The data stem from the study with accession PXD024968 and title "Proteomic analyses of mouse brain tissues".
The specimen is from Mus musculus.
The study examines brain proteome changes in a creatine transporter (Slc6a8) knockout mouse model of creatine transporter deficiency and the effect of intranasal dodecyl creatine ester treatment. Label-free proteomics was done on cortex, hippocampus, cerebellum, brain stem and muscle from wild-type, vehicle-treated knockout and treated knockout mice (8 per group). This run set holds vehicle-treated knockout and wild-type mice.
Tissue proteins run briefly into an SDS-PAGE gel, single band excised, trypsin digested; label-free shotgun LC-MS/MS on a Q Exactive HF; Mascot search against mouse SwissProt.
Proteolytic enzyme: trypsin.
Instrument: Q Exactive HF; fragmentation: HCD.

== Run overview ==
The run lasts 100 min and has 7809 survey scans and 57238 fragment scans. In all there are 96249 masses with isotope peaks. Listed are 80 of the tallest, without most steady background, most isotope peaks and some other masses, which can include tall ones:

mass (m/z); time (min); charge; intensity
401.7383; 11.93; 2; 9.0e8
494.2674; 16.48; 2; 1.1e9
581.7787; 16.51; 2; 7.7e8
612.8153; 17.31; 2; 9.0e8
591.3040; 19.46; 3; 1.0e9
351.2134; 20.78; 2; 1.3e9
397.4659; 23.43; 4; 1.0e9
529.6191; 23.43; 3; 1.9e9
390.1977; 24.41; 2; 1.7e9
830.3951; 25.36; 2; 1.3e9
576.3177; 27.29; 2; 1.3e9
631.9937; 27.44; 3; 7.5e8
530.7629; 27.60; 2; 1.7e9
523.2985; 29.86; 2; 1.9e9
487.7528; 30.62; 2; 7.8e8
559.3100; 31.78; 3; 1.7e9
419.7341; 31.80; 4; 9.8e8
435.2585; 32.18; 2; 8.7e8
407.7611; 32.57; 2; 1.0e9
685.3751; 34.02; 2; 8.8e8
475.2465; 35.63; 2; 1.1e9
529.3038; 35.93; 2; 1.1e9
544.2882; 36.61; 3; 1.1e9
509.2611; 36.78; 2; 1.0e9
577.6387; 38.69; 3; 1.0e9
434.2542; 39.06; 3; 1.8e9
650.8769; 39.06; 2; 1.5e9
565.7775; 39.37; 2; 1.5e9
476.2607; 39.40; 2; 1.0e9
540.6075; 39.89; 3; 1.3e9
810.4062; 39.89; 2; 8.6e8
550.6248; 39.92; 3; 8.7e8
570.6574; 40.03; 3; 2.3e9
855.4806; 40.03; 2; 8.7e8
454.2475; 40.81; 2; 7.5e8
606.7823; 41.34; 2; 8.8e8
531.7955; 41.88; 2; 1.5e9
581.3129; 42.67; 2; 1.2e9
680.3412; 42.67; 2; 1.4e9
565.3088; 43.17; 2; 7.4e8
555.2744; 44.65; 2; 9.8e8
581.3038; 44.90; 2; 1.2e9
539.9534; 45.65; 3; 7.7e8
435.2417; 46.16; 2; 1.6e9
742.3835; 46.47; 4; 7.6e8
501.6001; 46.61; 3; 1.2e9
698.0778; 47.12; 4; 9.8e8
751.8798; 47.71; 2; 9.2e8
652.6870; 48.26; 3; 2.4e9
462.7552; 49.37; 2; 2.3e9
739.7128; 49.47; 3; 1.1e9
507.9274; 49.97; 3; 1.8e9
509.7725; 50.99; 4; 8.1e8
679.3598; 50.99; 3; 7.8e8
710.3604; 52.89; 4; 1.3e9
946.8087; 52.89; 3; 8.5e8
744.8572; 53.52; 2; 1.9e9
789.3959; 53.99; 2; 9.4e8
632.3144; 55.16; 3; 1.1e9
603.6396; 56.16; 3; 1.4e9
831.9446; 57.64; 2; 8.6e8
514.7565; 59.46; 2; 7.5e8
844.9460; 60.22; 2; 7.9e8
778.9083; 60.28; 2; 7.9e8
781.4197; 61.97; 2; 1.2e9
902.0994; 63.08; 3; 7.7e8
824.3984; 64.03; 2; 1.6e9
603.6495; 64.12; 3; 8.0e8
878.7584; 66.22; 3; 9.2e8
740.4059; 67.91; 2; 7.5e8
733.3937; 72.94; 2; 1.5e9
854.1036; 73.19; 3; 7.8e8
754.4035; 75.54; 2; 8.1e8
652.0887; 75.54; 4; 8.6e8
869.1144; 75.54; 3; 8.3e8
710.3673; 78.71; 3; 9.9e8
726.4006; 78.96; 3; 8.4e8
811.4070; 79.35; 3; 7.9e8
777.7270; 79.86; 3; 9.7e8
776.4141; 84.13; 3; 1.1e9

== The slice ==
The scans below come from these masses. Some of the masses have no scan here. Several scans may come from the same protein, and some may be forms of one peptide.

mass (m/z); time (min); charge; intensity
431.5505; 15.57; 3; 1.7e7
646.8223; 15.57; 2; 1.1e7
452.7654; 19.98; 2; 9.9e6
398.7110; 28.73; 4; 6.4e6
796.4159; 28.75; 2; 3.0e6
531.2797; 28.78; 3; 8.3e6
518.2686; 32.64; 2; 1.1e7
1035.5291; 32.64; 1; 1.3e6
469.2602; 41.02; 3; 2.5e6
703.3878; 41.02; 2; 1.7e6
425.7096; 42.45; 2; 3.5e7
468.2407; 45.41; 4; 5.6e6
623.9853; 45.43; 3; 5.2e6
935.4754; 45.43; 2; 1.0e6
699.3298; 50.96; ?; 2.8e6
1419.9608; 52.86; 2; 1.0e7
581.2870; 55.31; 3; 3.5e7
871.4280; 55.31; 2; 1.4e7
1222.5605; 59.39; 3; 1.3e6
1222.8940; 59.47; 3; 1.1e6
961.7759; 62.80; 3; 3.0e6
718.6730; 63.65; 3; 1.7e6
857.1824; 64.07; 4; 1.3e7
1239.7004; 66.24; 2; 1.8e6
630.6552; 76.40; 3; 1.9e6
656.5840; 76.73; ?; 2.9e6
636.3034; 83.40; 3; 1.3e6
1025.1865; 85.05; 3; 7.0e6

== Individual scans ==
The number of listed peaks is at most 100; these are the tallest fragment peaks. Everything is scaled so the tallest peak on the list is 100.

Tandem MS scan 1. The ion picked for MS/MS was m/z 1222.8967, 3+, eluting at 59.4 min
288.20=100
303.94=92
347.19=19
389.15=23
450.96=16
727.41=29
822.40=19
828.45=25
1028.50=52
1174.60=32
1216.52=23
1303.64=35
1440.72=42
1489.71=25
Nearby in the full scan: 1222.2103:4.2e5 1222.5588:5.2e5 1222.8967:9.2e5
Fragment assignments: 288.20 y2; 727.41 y6; 828.45 y7; 1174.60 y11; 1303.64 y12; 389.15 b3
Best hit: C(+57.02)EVTYKDKFDSC(+57.02)SFDLEVHESTGTTPNIDIR picked at isotope +3 (confidence 60%); or none of these (confidence 40%)
From: Myosin-binding protein C, slow-type (Mybpc1, D3YU50), if the peptide is right

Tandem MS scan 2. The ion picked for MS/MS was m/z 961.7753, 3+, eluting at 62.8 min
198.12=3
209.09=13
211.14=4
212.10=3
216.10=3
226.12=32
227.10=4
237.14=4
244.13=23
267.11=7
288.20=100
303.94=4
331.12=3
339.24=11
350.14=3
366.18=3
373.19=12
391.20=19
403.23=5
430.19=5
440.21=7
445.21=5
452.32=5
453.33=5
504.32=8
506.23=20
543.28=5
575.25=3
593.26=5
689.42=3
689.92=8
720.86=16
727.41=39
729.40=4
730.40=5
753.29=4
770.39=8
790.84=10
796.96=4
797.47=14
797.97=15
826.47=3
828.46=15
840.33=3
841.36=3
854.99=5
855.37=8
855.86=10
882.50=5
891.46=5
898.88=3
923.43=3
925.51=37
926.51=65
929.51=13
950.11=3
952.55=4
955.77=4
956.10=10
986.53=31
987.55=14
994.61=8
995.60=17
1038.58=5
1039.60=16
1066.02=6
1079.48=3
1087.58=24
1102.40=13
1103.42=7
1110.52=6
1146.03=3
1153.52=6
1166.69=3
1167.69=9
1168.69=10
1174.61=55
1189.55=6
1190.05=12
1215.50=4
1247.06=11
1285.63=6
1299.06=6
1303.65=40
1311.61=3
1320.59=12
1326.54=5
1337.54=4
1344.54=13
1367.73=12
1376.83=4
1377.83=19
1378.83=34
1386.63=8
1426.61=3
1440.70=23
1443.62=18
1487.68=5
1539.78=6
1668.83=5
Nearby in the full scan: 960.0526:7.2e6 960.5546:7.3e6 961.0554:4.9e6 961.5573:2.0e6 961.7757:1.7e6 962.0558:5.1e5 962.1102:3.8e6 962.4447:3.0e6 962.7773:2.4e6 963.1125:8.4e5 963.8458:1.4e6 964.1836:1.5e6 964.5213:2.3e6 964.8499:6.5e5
Fragment assignments: 288.20 y2; 403.23 y3; 727.41 y6; 828.46 y7; 929.51 y8; 986.53 y9; 1087.58 y10; 1174.61 y11; 1303.65 y12; 1440.70 y13; 720.86 y13^2+; 1539.78 y14; 770.39 y14^2+; 1668.83 y15; 891.46 y16^2+; 1066.02 y19^2+; 1146.03 y20^2+; 1189.55 y21^2+; 1247.06 y22^2+; 1320.59 y23^2+; 244.13 b2; 391.20 b3; 506.23 b4; 593.26 b5; 753.29 b6; 840.33 b7; 1102.40 b9; 1215.50 b10; 1344.54 b11; 1443.62 b12; 790.84 b13^2+; 855.37 b14^2+; 898.88 b15^2+; 1285.63 y12-18; 226.12 b2-18; 227.10 b2-17; 373.19 b3-18; 575.25 b5-18; 1326.54 b11-18; 955.77 p-18^3+; 956.10 p-17^3+; 212.10 PN internal; 237.14 VH internal; 267.11 HE internal; 350.14 FDS internal; 366.18 EVH internal; 1190.05 y21^2+ isotope
Best hit: DKFDSC(+57.02)SFDLEVHESTGTTPNIDIR (confidence 99%)
From: Myosin-binding protein C, slow-type (Mybpc1, D3YU50)

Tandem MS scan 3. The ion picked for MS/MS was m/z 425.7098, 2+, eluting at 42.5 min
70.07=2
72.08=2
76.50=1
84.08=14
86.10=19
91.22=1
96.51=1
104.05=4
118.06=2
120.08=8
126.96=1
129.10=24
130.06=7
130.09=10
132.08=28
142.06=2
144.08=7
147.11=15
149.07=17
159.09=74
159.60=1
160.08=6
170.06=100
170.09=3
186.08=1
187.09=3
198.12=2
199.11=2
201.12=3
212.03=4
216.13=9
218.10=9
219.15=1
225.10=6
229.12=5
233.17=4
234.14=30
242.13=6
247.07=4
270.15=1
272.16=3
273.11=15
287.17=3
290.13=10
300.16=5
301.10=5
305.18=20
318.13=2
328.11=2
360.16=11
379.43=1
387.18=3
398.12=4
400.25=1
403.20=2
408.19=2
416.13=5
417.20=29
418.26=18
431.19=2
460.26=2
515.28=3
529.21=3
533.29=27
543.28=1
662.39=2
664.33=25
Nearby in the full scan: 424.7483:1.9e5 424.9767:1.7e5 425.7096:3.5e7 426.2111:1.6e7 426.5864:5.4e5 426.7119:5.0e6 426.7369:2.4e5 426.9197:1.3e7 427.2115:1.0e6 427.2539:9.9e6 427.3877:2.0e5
Fragment assignments: 147.11 y1; 234.14 y2; 305.18 y3; 418.26 y4; 533.29 y5; 664.33 y6; 318.13 b2; 129.10 y1-18; 130.09 y1-17; 216.13 y2-18; 287.17 y3-18; 201.12 y4-17^2+; 515.28 y5-18; 290.13 a2; 417.20 p-17^2+; 229.12 DL internal; 247.07 MD internal; 272.16 LAS internal; 300.16 DLA internal; 360.16 MDL internal; 387.18 DLAS internal; 84.08 imm. K-17; 86.10 imm. L/I; 104.05 imm. M; 159.09 imm. W
Best hit: WMDLASK (confidence 99%)
From: Myosin-binding protein C, slow-type (Mybpc1, D3YU50)

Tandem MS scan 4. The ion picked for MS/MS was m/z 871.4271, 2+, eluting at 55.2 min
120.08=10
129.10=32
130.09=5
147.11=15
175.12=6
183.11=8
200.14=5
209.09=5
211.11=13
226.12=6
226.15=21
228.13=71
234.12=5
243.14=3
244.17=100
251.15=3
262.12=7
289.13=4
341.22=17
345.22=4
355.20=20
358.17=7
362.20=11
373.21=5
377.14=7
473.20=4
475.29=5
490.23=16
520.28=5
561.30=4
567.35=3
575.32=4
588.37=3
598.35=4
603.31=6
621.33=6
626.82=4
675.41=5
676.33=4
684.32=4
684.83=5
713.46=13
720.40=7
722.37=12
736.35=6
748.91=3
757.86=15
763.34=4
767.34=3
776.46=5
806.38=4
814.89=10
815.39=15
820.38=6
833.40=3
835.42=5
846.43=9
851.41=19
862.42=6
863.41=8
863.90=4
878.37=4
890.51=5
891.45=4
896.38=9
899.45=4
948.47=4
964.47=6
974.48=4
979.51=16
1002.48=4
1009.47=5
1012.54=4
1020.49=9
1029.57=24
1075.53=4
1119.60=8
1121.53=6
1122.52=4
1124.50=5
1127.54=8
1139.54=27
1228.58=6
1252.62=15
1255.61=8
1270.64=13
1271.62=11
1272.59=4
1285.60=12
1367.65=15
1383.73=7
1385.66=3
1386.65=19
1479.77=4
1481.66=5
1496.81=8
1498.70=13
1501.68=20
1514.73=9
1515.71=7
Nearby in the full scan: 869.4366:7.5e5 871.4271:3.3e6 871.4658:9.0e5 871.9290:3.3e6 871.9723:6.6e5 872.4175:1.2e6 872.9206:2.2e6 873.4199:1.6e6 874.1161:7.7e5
Fragment assignments: 147.11 y1; 244.17 y2; 373.21 y3; 520.28 y4; 621.33 y5; 722.37 y6; 851.41 y7; 979.51 y8; 1139.54 y9; 1252.62 y10; 626.82 y10^2+; 1367.65 y11; 1514.73 y12; 757.86 y12^2+; 814.89 y13^2+; 228.13 b2; 490.23 b4; 603.31 b5; 763.34 b6; 891.45 b7; 1020.49 b8; 1121.53 b9; 1498.70 b12; 129.10 y1-18; 130.09 y1-17; 226.15 y2-18; 355.20 y3-18; 833.40 y7-18; 1122.52 y9-17; 806.38 y13-17^2+; 211.11 b2-17; 358.17 b3-17; 473.20 b4-17; 1002.48 b8-18; 676.33 b11-18^2+; 1481.66 b12-17; 200.14 a2; 575.32 a5; 862.42 p-18^2+; 234.12 NF-28 internal; 262.12 NF internal; 289.13 C(+57.02)K internal; 377.14 NFD internal; 120.08 imm. F; 815.39 y13^2+ isotope
Best hit: LNFDLC(+57.02)KETTFEPK (confidence 99%)
From: Myosin-binding protein C, slow-type (Mybpc1, D3YU50)

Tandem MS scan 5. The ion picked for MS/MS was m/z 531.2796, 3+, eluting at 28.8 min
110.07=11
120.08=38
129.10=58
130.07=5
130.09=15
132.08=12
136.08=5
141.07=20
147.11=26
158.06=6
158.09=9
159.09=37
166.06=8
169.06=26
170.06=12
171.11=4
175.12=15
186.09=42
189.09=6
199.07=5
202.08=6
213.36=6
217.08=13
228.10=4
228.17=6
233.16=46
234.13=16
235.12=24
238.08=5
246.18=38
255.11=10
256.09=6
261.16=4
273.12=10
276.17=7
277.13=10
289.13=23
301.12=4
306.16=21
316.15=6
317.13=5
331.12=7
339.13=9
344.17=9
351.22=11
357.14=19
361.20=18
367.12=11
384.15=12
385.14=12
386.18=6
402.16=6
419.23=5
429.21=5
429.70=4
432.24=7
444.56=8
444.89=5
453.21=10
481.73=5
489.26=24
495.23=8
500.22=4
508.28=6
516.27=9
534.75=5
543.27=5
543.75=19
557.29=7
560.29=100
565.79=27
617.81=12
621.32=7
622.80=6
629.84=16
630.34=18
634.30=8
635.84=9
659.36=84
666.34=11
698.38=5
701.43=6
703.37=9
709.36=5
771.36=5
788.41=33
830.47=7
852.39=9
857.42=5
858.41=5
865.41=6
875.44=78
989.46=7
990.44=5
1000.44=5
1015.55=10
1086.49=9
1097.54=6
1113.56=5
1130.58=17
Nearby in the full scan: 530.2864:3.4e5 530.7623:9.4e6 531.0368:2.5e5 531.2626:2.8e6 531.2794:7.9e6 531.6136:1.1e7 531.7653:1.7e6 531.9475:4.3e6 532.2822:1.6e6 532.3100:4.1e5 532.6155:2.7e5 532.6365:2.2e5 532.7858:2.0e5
Fragment assignments: 147.11 y1; 432.24 y4; 701.43 y6; 351.22 y6^2+; 830.47 y7; 1015.55 y9; 508.28 y9^2+; 1130.58 y10; 565.79 y10^2+; 629.84 y11^2+; 703.37 y12^2+; 634.30 b5; 129.10 y1-18; 130.09 y1-17; 621.32 y11-17^2+; 306.16 a2; 120.08 imm. F; 159.09 imm. W
Best hit: WFKN(+0.98)GQEIRPSTK (confidence 99%)
From: Myosin-binding protein C, slow-type (Mybpc1, D3YU50)

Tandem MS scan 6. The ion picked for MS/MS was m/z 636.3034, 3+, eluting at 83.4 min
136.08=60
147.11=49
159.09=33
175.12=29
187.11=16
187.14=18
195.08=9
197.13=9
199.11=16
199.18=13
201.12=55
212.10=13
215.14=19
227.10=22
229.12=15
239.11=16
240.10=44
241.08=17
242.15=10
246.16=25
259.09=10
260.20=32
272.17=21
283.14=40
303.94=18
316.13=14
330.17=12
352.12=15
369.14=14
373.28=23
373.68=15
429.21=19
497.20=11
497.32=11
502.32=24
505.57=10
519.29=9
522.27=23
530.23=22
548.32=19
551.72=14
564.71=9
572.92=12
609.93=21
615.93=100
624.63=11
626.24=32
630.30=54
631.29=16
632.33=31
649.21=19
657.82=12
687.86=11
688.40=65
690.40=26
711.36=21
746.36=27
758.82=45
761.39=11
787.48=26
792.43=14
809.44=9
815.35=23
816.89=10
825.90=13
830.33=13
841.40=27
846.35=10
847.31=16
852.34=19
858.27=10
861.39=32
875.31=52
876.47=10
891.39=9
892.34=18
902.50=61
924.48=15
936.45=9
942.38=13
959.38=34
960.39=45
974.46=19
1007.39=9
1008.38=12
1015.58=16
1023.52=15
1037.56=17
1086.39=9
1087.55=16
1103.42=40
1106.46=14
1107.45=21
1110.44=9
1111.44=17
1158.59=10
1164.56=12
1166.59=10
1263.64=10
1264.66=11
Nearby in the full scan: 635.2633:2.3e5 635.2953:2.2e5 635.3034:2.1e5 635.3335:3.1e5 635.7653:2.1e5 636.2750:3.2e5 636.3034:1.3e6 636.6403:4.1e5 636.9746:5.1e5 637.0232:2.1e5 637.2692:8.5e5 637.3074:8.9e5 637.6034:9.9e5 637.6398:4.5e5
Fragment assignments: 147.11 y1; 260.20 y2; 373.28 y3; 187.14 y3^2+; 502.32 y4; 688.40 y5; 787.48 y6; 902.50 y7; 1015.58 y8; 632.33 y10^2+; 825.90 y13^2+; 892.34 b7; 687.86 y11-18^2+; 816.89 y13-18^2+; 239.11 b2-18; 240.10 b2-17; 369.14 b3-17; 497.20 b4-18; 626.24 b5-18; 875.31 b7-17; 1103.42 b9-17; 630.30 p-18^3+; 429.21 WEL internal; 530.23 DVWE internal; 159.09 imm. W
Best hit: QQEEEPEIDVWELLK with a sodium ion in place of a proton (+21.982 Da); the site is not settled (confidence 90%)
From: Myosin-binding protein C, slow-type (Mybpc1, D3YU50)

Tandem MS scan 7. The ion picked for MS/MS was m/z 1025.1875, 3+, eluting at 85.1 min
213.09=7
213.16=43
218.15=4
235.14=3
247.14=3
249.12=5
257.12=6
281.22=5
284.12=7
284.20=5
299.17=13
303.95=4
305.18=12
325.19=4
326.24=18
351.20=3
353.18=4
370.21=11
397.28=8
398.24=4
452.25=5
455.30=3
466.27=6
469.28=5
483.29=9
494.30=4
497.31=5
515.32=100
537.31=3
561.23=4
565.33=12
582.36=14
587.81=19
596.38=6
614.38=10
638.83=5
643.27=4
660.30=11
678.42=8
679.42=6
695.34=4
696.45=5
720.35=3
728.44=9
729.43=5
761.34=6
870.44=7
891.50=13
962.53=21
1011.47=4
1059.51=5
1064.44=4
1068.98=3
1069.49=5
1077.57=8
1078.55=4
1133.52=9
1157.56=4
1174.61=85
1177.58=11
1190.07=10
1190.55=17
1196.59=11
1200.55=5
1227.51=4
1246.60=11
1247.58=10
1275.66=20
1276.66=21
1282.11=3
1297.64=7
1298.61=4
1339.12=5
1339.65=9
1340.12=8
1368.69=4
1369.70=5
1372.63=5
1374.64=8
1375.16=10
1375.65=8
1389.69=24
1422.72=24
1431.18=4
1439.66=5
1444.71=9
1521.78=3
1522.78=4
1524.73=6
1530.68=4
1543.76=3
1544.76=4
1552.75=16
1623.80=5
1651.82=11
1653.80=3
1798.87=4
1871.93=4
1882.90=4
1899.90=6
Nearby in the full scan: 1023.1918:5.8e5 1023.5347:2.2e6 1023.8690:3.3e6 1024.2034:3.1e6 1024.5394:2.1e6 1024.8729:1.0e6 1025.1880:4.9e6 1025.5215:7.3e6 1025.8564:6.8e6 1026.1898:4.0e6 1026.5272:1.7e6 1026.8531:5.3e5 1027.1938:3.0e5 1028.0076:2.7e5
Fragment assignments: 218.15 y2; 305.18 y3; 515.32 y5; 614.38 y6; 728.44 y7; 891.50 y8; 962.53 y9; 1077.57 y10; 1174.61 y11; 587.81 y11^2+; 1275.66 y12; 1422.72 y13; 1521.78 y14; 1011.47 y18^2+; 1068.98 y19^2+; 1133.52 y20^2+; 1190.07 y21^2+; 1246.60 y22^2+; 1282.11 y23^2+; 1339.12 y24^2+; 1374.64 y25^2+; 1431.18 y26^2+; 213.16 b2; 326.24 b3; 397.28 b4; 582.36 b6; 1389.69 b13; 1552.75 b14; 1651.82 b15; 1798.87 b16; 1899.90 b17; 497.31 y5-18; 596.38 y6-18; 1157.56 y11-17; 494.30 b5-17; 565.33 b6-17; 678.42 b7-17; 1372.63 b13-17; 1882.90 b17-17; 1871.93 a17; 213.09 PD internal; 247.14 VF internal; 249.12 FT internal; 257.12 ANA internal; 284.12 PDA internal; 284.20 VIA internal; 299.17 IAN internal; 370.21 IANA internal; 398.24 VIAN internal; 561.23 PDAYN internal; 660.30 PDAYNV internal; 1069.49 y19^2+ isotope; 1276.66 y12 isotope; 1522.78 y14 isotope
Best hit: LVIANALIEDEGEYVFTPDAYNVPLSAK + a sodium ion in place of a proton (+21.982 Da) (site open) (confidence 90%)
From: Myosin-binding protein C, slow-type (Mybpc1, D3YU50)

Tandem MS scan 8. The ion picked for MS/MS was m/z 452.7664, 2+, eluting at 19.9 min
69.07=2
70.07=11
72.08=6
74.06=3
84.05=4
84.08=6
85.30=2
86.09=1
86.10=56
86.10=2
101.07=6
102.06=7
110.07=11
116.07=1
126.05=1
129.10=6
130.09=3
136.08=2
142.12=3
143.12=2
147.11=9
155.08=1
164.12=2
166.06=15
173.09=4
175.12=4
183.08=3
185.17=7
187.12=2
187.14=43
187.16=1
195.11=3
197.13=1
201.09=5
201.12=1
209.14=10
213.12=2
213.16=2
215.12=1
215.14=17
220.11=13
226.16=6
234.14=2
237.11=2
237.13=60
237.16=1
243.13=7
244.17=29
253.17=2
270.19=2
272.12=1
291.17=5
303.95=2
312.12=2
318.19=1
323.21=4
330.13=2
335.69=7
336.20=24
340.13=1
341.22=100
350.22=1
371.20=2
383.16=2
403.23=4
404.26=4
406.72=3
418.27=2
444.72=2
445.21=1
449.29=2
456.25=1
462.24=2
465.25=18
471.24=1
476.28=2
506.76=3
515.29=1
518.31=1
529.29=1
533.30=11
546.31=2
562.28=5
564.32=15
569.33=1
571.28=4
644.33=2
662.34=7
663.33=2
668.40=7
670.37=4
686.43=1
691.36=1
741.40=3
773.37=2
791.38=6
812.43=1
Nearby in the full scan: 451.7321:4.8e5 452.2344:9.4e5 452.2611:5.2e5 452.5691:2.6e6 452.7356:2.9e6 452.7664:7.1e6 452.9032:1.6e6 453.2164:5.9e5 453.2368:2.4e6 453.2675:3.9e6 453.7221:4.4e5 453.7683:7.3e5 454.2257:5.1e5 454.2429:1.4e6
Fragment assignments: 147.11 y1; 244.17 y2; 341.22 y3; 456.25 y4; 569.33 y5; 668.40 y6; 403.23 y7^2+; 237.13 b2; 336.20 b3; 449.29 b4; 564.32 b5; 129.10 y1-18; 130.09 y1-17; 226.16 y2-18; 323.21 y3-18; 318.19 b3-18; 546.31 b5-18; 209.14 a2; 185.17 VI-28 internal; 195.11 PP internal; 213.16 VI internal; 350.22 HVI internal; 465.25 HVID internal; 70.07 imm. P; 72.08 imm. V; 84.08 imm. K-17; 86.10 imm. L/I; 110.07 imm. H
Best hit: VHVIDPPK (confidence 99%)
From: Myosin-binding protein C, slow-type (Mybpc1, D3YU50)

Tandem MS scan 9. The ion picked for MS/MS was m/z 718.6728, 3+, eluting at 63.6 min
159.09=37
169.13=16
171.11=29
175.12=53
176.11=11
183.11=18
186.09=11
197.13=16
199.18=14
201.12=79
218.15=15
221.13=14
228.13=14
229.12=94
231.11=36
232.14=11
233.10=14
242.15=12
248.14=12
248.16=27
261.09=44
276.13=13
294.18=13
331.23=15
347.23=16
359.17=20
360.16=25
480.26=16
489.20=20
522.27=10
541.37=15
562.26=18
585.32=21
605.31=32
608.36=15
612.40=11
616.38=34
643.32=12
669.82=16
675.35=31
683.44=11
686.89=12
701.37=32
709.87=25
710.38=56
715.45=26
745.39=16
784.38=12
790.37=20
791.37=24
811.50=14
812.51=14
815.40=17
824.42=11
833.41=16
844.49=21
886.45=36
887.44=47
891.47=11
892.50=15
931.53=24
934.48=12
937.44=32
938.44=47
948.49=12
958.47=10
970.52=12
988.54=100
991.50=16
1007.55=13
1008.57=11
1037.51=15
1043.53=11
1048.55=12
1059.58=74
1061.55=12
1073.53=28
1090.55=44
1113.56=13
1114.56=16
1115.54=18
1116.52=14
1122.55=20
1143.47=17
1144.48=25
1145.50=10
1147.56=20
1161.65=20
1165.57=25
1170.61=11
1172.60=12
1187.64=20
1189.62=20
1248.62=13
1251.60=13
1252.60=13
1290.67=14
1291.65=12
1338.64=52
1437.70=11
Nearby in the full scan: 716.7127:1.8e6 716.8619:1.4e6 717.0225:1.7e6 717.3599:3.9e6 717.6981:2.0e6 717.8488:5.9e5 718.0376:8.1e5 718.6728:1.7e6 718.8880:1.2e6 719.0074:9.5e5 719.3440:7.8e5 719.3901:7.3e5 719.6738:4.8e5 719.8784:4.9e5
Fragment assignments: 294.18 y2; 480.26 y3; 608.36 y4; 892.50 y7; 1122.55 y9; 1251.60 y10; 1338.64 y11; 669.82 y11^2+; 1437.70 y12; 833.41 y14^2+; 229.12 b2; 360.16 b3; 489.20 b4; 201.12 a2; 159.09 imm. W; 1252.60 y10 isotope
Best hit: VEMEVEVSEDDANVKWFK (confidence 99%)
From: Myosin-binding protein C, slow-type (Mybpc1, D3YU50)

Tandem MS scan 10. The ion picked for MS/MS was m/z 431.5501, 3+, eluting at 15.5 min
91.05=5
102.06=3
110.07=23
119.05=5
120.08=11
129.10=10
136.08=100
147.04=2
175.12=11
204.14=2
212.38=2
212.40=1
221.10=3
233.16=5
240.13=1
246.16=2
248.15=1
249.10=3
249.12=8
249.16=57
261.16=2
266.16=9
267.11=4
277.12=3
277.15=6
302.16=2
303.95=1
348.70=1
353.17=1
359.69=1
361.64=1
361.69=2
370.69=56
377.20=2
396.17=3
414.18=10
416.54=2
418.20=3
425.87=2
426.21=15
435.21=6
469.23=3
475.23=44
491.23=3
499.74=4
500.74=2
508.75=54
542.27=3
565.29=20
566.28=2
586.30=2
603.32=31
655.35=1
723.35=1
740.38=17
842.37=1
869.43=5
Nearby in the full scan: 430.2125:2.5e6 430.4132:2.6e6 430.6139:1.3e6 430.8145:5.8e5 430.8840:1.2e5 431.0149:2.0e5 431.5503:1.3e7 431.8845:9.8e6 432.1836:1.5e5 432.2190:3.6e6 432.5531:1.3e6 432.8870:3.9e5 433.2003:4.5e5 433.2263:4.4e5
Fragment assignments: 175.12 y1; 418.20 y3; 475.23 y4; 603.32 y5; 302.16 y5^2+; 740.38 y6; 370.69 y6^2+; 869.43 y7; 435.21 y7^2+; 508.75 y8^2+; 565.29 y9^2+; 377.20 y9^3+; 277.15 b2; 586.30 y5-17; 723.35 y6-17; 361.69 y6-18^2+; 426.21 y7-18^2+; 499.74 y8-18^2+; 249.16 a2; 425.87 p-17^3+; 233.16 IF-28 internal; 249.10 EH-18 internal; 249.12 FE-28 internal; 261.16 IF internal; 266.16 HK internal; 267.11 EH internal; 277.12 FE internal; 396.17 FEH-18 internal; 414.18 FEH internal; 542.27 FEHK internal; 102.06 imm. E; 110.07 imm. H; 120.08 imm. F; 136.08 imm. Y
Best hit: YIFEHKGNER (confidence 99%)
From: Myosin-binding protein C, slow-type (Mybpc1, D3YU50)

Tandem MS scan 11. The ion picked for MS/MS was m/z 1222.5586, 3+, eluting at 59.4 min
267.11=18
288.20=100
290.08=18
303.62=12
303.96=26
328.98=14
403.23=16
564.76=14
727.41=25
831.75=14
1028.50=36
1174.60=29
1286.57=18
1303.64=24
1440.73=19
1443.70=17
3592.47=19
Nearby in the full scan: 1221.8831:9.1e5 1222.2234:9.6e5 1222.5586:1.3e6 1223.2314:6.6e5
Fragment assignments: 288.20 y2; 403.23 y3; 727.41 y6; 1174.60 y11; 1303.64 y12; 1440.73 y13; 290.08 b2; 1286.57 b10; 267.11 HE internal
Best hit: C(+57.02)EVTYKDKFDSC(+57.02)SFDLEVHESTGTTPNIDIR picked at isotope +2 (confidence 90%)
From: Myosin-binding protein C, slow-type (Mybpc1, D3YU50)

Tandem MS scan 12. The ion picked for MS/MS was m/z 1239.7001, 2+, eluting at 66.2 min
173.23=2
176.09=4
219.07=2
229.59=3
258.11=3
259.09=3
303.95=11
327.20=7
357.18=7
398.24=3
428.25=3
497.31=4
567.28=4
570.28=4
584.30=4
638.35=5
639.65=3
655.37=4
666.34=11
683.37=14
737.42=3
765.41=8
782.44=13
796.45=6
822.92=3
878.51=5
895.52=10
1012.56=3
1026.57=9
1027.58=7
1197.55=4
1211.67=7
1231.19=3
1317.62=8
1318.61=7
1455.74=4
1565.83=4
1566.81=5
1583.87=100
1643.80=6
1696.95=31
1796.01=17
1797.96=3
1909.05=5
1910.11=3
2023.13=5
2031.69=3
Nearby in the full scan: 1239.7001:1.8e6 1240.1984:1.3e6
Fragment assignments: 1026.57 y8; 1211.67 y10; 1583.87 y13; 1696.95 y14; 1796.01 y15; 2023.13 y17; 357.18 b4; 570.28 b6; 683.37 b7; 782.44 b8; 895.52 b9; 1565.83 y13-18; 1566.81 y13-17; 666.34 b7-17; 765.41 b8-17; 878.51 b9-17; 655.37 a7; 1231.19 p-17^2+; 258.11 GEA internal; 327.20 VNL internal; 398.24 AVNL internal
Best hit: VGEAVNLVIPFQGKPRPELTWK (confidence 90%)
From: Myosin-binding protein C, slow-type (Mybpc1, D3YU50)

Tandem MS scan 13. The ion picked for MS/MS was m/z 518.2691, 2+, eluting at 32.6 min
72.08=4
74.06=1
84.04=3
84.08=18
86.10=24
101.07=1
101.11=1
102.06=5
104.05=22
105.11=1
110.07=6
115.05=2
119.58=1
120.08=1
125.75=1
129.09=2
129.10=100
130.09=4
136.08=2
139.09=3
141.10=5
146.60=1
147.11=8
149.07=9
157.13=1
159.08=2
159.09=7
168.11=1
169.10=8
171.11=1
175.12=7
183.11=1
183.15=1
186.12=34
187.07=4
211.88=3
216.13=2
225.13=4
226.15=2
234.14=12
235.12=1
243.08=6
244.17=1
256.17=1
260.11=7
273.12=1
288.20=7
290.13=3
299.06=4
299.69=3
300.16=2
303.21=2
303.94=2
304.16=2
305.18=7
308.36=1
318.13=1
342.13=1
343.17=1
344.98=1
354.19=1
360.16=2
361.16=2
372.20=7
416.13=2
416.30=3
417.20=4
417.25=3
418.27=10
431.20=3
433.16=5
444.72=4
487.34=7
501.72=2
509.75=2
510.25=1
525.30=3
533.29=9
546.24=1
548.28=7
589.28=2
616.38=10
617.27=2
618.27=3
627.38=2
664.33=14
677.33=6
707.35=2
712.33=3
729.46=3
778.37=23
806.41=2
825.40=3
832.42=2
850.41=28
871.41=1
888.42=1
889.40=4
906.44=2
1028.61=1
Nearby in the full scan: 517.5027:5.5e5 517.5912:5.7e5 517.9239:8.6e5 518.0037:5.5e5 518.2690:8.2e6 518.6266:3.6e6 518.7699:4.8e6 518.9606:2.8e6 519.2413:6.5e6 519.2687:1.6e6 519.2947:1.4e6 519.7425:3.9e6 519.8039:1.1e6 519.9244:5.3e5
Compared with scan 3, this peptide measures about 185.12 Da heavier. The peaks in common include that scan's y1, y2, y3, y4, y5 and y6.
Fragment assignments: 147.11 y1; 234.14 y2; 305.18 y3; 418.27 y4; 533.29 y5; 664.33 y6; 850.41 y7; 186.12 b2; 372.20 b3; 618.27 b5; 129.10 y1-18; 130.09 y1-17; 216.13 y2-18; 417.20 y7-17^2+; 168.11 b2-18; 169.10 b2-17; 354.19 b3-18; 871.41 b8-18; 509.75 p-17^2+; 300.16 DLA internal; 360.16 MDL internal; 431.20 MDLA internal; 433.16 WMD internal; 84.08 imm. K-17; 86.10 imm. L/I; 101.11 imm. K; 104.05 imm. M; 159.09 imm. W
Best hit: GKWMDLASK (confidence 99%)
From: Myosin-binding protein C, slow-type (Mybpc1, D3YU50)
Probable co-eluting peptide: GGGEPKGELLEAIKR/3 at m/z 518.63, with 115.05 b2; 175.12 y1; 303.21 y2; 416.30 y3; 487.34 y4; 616.38 y5; 712.33 b8; 729.46 y6; 1028.61 y9

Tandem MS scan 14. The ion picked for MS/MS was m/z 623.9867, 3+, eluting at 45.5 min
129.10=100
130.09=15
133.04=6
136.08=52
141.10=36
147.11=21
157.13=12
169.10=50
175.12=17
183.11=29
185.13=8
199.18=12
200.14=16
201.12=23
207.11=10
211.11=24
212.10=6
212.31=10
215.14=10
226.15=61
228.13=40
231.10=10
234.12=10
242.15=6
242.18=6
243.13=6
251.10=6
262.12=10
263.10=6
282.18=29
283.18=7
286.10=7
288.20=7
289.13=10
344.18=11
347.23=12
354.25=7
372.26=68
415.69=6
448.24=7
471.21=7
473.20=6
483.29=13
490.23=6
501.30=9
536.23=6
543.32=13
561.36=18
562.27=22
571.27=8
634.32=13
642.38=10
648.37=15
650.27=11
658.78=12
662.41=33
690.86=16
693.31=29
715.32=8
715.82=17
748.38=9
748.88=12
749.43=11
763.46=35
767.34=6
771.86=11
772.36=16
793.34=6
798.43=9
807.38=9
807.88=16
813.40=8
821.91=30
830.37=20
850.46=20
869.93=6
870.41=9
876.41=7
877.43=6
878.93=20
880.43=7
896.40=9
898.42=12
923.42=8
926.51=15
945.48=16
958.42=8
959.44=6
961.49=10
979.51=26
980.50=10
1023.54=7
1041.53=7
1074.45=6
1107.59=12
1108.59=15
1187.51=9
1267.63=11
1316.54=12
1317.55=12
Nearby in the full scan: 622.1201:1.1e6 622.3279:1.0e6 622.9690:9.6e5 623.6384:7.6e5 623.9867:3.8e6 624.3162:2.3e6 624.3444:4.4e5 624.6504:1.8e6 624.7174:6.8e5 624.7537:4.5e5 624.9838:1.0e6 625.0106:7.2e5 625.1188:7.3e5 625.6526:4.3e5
Compared with scan 4, this peptide measures about 128.10 Da heavier. Recurring here: that scan's b2, b4 and y1. Shifted by that mass: scan 4's y2 to 372.26 (y3 here), y3 to 501.30 (y4 here), y4 to 648.37 (y5 here), y5 to 749.43 (y6 here), y6 to 850.46 (y7 here).
Fragment assignments: 147.11 y1; 372.26 y3; 501.30 y4; 648.37 y5; 749.43 y6; 850.46 y7; 979.51 y8; 1267.63 y10; 634.32 y10^2+; 690.86 y11^2+; 748.38 y12^2+; 821.91 y13^2+; 878.93 y14^2+; 228.13 b2; 490.23 b4; 129.10 y1-18; 130.09 y1-17; 354.25 y3-18; 483.29 y4-18; 242.15 y4-18^2+; 961.49 y8-18; 813.40 y13-17^2+; 869.93 y14-18^2+; 870.41 y14-17^2+; 211.11 b2-17; 473.20 b4-17; 200.14 a2; 133.04 imm. C(cam); 748.88 y12^2+ isotope
Best hit: LNFDLC(+57.02)KETTFEPKK (confidence 99%)
From: Myosin-binding protein C, slow-type (Mybpc1, D3YU50)
Probable co-eluting peptide: AKTEIVSTDYTTTLTVK/3 at m/z 624.34, with 347.23 y3; 543.32 b5; 561.36 y5; 642.38 b6; 662.41 y6; 763.46 y7; 926.51 y8

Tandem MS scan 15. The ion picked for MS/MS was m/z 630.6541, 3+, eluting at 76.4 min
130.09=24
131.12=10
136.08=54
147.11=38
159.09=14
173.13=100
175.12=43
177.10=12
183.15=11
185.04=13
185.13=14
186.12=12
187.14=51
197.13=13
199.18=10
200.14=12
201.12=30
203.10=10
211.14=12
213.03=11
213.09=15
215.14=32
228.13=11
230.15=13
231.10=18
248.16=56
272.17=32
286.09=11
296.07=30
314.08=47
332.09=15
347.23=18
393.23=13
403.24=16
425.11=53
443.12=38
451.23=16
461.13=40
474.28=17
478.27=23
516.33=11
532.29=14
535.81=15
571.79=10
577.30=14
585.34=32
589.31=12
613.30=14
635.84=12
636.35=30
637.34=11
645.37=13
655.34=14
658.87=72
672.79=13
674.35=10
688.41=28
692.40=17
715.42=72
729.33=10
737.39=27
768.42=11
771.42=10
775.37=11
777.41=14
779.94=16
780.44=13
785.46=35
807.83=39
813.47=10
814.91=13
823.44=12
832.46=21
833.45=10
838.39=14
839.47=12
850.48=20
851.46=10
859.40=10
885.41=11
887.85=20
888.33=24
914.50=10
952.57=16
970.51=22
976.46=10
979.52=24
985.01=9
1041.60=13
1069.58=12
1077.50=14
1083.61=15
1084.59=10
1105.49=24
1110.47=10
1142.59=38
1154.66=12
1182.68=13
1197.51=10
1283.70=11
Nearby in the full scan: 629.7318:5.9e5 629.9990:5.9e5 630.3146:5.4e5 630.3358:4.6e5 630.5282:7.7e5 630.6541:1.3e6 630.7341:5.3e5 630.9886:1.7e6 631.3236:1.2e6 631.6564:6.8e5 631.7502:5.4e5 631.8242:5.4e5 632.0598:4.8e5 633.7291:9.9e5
Fragment assignments: 147.11 y1; 248.16 y2; 347.23 y3; 478.27 y4; 688.41 y6; 785.46 y7; 393.23 y7^2+; 914.50 y8; 535.81 y9^2+; 585.34 y10^2+; 658.87 y11^2+; 715.42 y12^2+; 779.94 y13^2+; 332.09 b3; 461.13 b4; 976.46 b8; 1105.49 b9; 130.09 y1-17; 230.15 y2-18; 771.42 y13-17^2+; 213.03 b2-18; 314.08 b3-18; 443.12 b4-18; 1077.50 a9; 403.24 FVR internal; 516.33 LFVR internal; 532.29 FVRE internal
Best hit: C(+39.99)STELFVREPPIMVTK (confidence 75%); or none of these (confidence 25%)
From: Myosin-binding protein C, slow-type (Mybpc1, D3YU50), if the peptide is right

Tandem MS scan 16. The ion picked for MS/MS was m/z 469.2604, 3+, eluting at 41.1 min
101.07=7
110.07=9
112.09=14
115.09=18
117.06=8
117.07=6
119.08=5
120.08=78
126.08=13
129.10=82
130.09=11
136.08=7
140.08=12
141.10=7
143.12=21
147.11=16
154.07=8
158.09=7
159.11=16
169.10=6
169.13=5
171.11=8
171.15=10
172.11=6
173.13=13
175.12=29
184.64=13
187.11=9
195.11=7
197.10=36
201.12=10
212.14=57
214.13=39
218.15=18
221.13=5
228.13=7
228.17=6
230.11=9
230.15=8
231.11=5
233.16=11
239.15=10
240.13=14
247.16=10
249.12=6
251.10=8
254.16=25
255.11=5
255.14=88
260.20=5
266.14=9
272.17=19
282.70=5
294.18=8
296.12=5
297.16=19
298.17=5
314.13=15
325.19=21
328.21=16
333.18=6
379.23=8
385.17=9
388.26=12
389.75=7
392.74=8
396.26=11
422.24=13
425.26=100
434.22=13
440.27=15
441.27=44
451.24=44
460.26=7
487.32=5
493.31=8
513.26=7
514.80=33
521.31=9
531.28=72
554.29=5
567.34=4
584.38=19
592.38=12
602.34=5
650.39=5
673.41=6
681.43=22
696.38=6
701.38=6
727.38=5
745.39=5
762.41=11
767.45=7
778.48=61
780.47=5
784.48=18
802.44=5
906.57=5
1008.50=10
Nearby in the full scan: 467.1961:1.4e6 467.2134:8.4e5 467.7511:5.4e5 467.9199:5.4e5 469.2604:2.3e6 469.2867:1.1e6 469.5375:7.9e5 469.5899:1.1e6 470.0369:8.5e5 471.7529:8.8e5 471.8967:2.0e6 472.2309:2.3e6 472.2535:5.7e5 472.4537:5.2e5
Fragment assignments: 147.11 y1; 218.15 y2; 333.18 y3; 531.28 y5; 266.14 y5^2+; 701.38 y7; 230.15 b2; 762.41 b7; 129.10 y1-18; 130.09 y1-17; 201.12 y2-17; 513.26 y5-18; 212.14 b2-18; 460.26 b4-18; 745.39 b7-17; 296.12 PTD-18 internal; 314.13 PTD internal; 385.17 PTDA internal; 120.08 imm. F
Best hit: TKFTINGLPTDAK (confidence 99%)
From: Myosin-binding protein C, slow-type (Mybpc1, D3YU50)

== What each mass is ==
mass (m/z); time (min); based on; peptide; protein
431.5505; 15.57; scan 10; YIFEHKGNER; Mybpc1
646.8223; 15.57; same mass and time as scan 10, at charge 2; YIFEHKGNER; Mybpc1
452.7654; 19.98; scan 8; VHVIDPPK; Mybpc1
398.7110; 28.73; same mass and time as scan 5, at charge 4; WFKN(+0.98)GQEIRPSTK; Mybpc1
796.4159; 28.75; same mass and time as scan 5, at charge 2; WFKN(+0.98)GQEIRPSTK; Mybpc1
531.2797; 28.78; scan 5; WFKN(+0.98)GQEIRPSTK; Mybpc1
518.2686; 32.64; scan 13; GKWMDLASK; Mybpc1
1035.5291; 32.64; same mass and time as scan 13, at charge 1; GKWMDLASK; Mybpc1
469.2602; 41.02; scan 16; TKFTINGLPTDAK; Mybpc1
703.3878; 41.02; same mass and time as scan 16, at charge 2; TKFTINGLPTDAK; Mybpc1
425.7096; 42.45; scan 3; WMDLASK; Mybpc1
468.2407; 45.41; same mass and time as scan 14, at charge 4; LNFDLC(+57.02)KETTFEPKK; Mybpc1
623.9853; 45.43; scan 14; LNFDLC(+57.02)KETTFEPKK; Mybpc1
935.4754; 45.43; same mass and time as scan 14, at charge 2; LNFDLC(+57.02)KETTFEPKK; Mybpc1
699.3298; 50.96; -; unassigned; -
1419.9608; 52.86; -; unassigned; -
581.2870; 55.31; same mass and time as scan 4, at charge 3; LNFDLC(+57.02)KETTFEPK; Mybpc1
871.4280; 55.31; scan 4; LNFDLC(+57.02)KETTFEPK; Mybpc1
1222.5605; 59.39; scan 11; C(+57.02)EVTYKDKFDSC(+57.02)SFDLEVHESTGTTPNIDIR picked at isotope +2; Mybpc1
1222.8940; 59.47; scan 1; C(+57.02)EVTYKDKFDSC(+57.02)SFDLEVHESTGTTPNIDIR picked at isotope +3 (uncertain); Mybpc1, if the peptide is right
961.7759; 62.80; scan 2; DKFDSC(+57.02)SFDLEVHESTGTTPNIDIR; Mybpc1
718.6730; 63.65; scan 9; VEMEVEVSEDDANVKWFK; Mybpc1
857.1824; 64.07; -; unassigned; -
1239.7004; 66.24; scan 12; VGEAVNLVIPFQGKPRPELTWK; Mybpc1
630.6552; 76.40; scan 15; C(+39.99)STELFVREPPIMVTK (uncertain); Mybpc1, if the peptide is right
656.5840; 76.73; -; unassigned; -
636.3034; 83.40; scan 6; QQEEEPEIDVWELLK with a sodium ion in place of a proton (+21.982 Da); the site is not settled; Mybpc1
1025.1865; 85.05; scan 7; LVIANALIEDEGEYVFTPDAYNVPLSAK, carrying a sodium ion in place of a proton (+21.982 Da) at an undetermined site; Mybpc1

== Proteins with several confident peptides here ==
- Scans 2, 3, 4, 5, 6, 7, 8, 9, 10, 11, 12, 13, 14 and 16: 14 peptides of Myosin-binding protein C, slow-type (Mybpc1, D3YU50). These scans cover residues 84-92, 129-159, 188-202, 272-294, 346-363, 475-510, 656-670, 762-774 and 822-843 of its 1127 residues. Scans 1 and 15 may belong here too.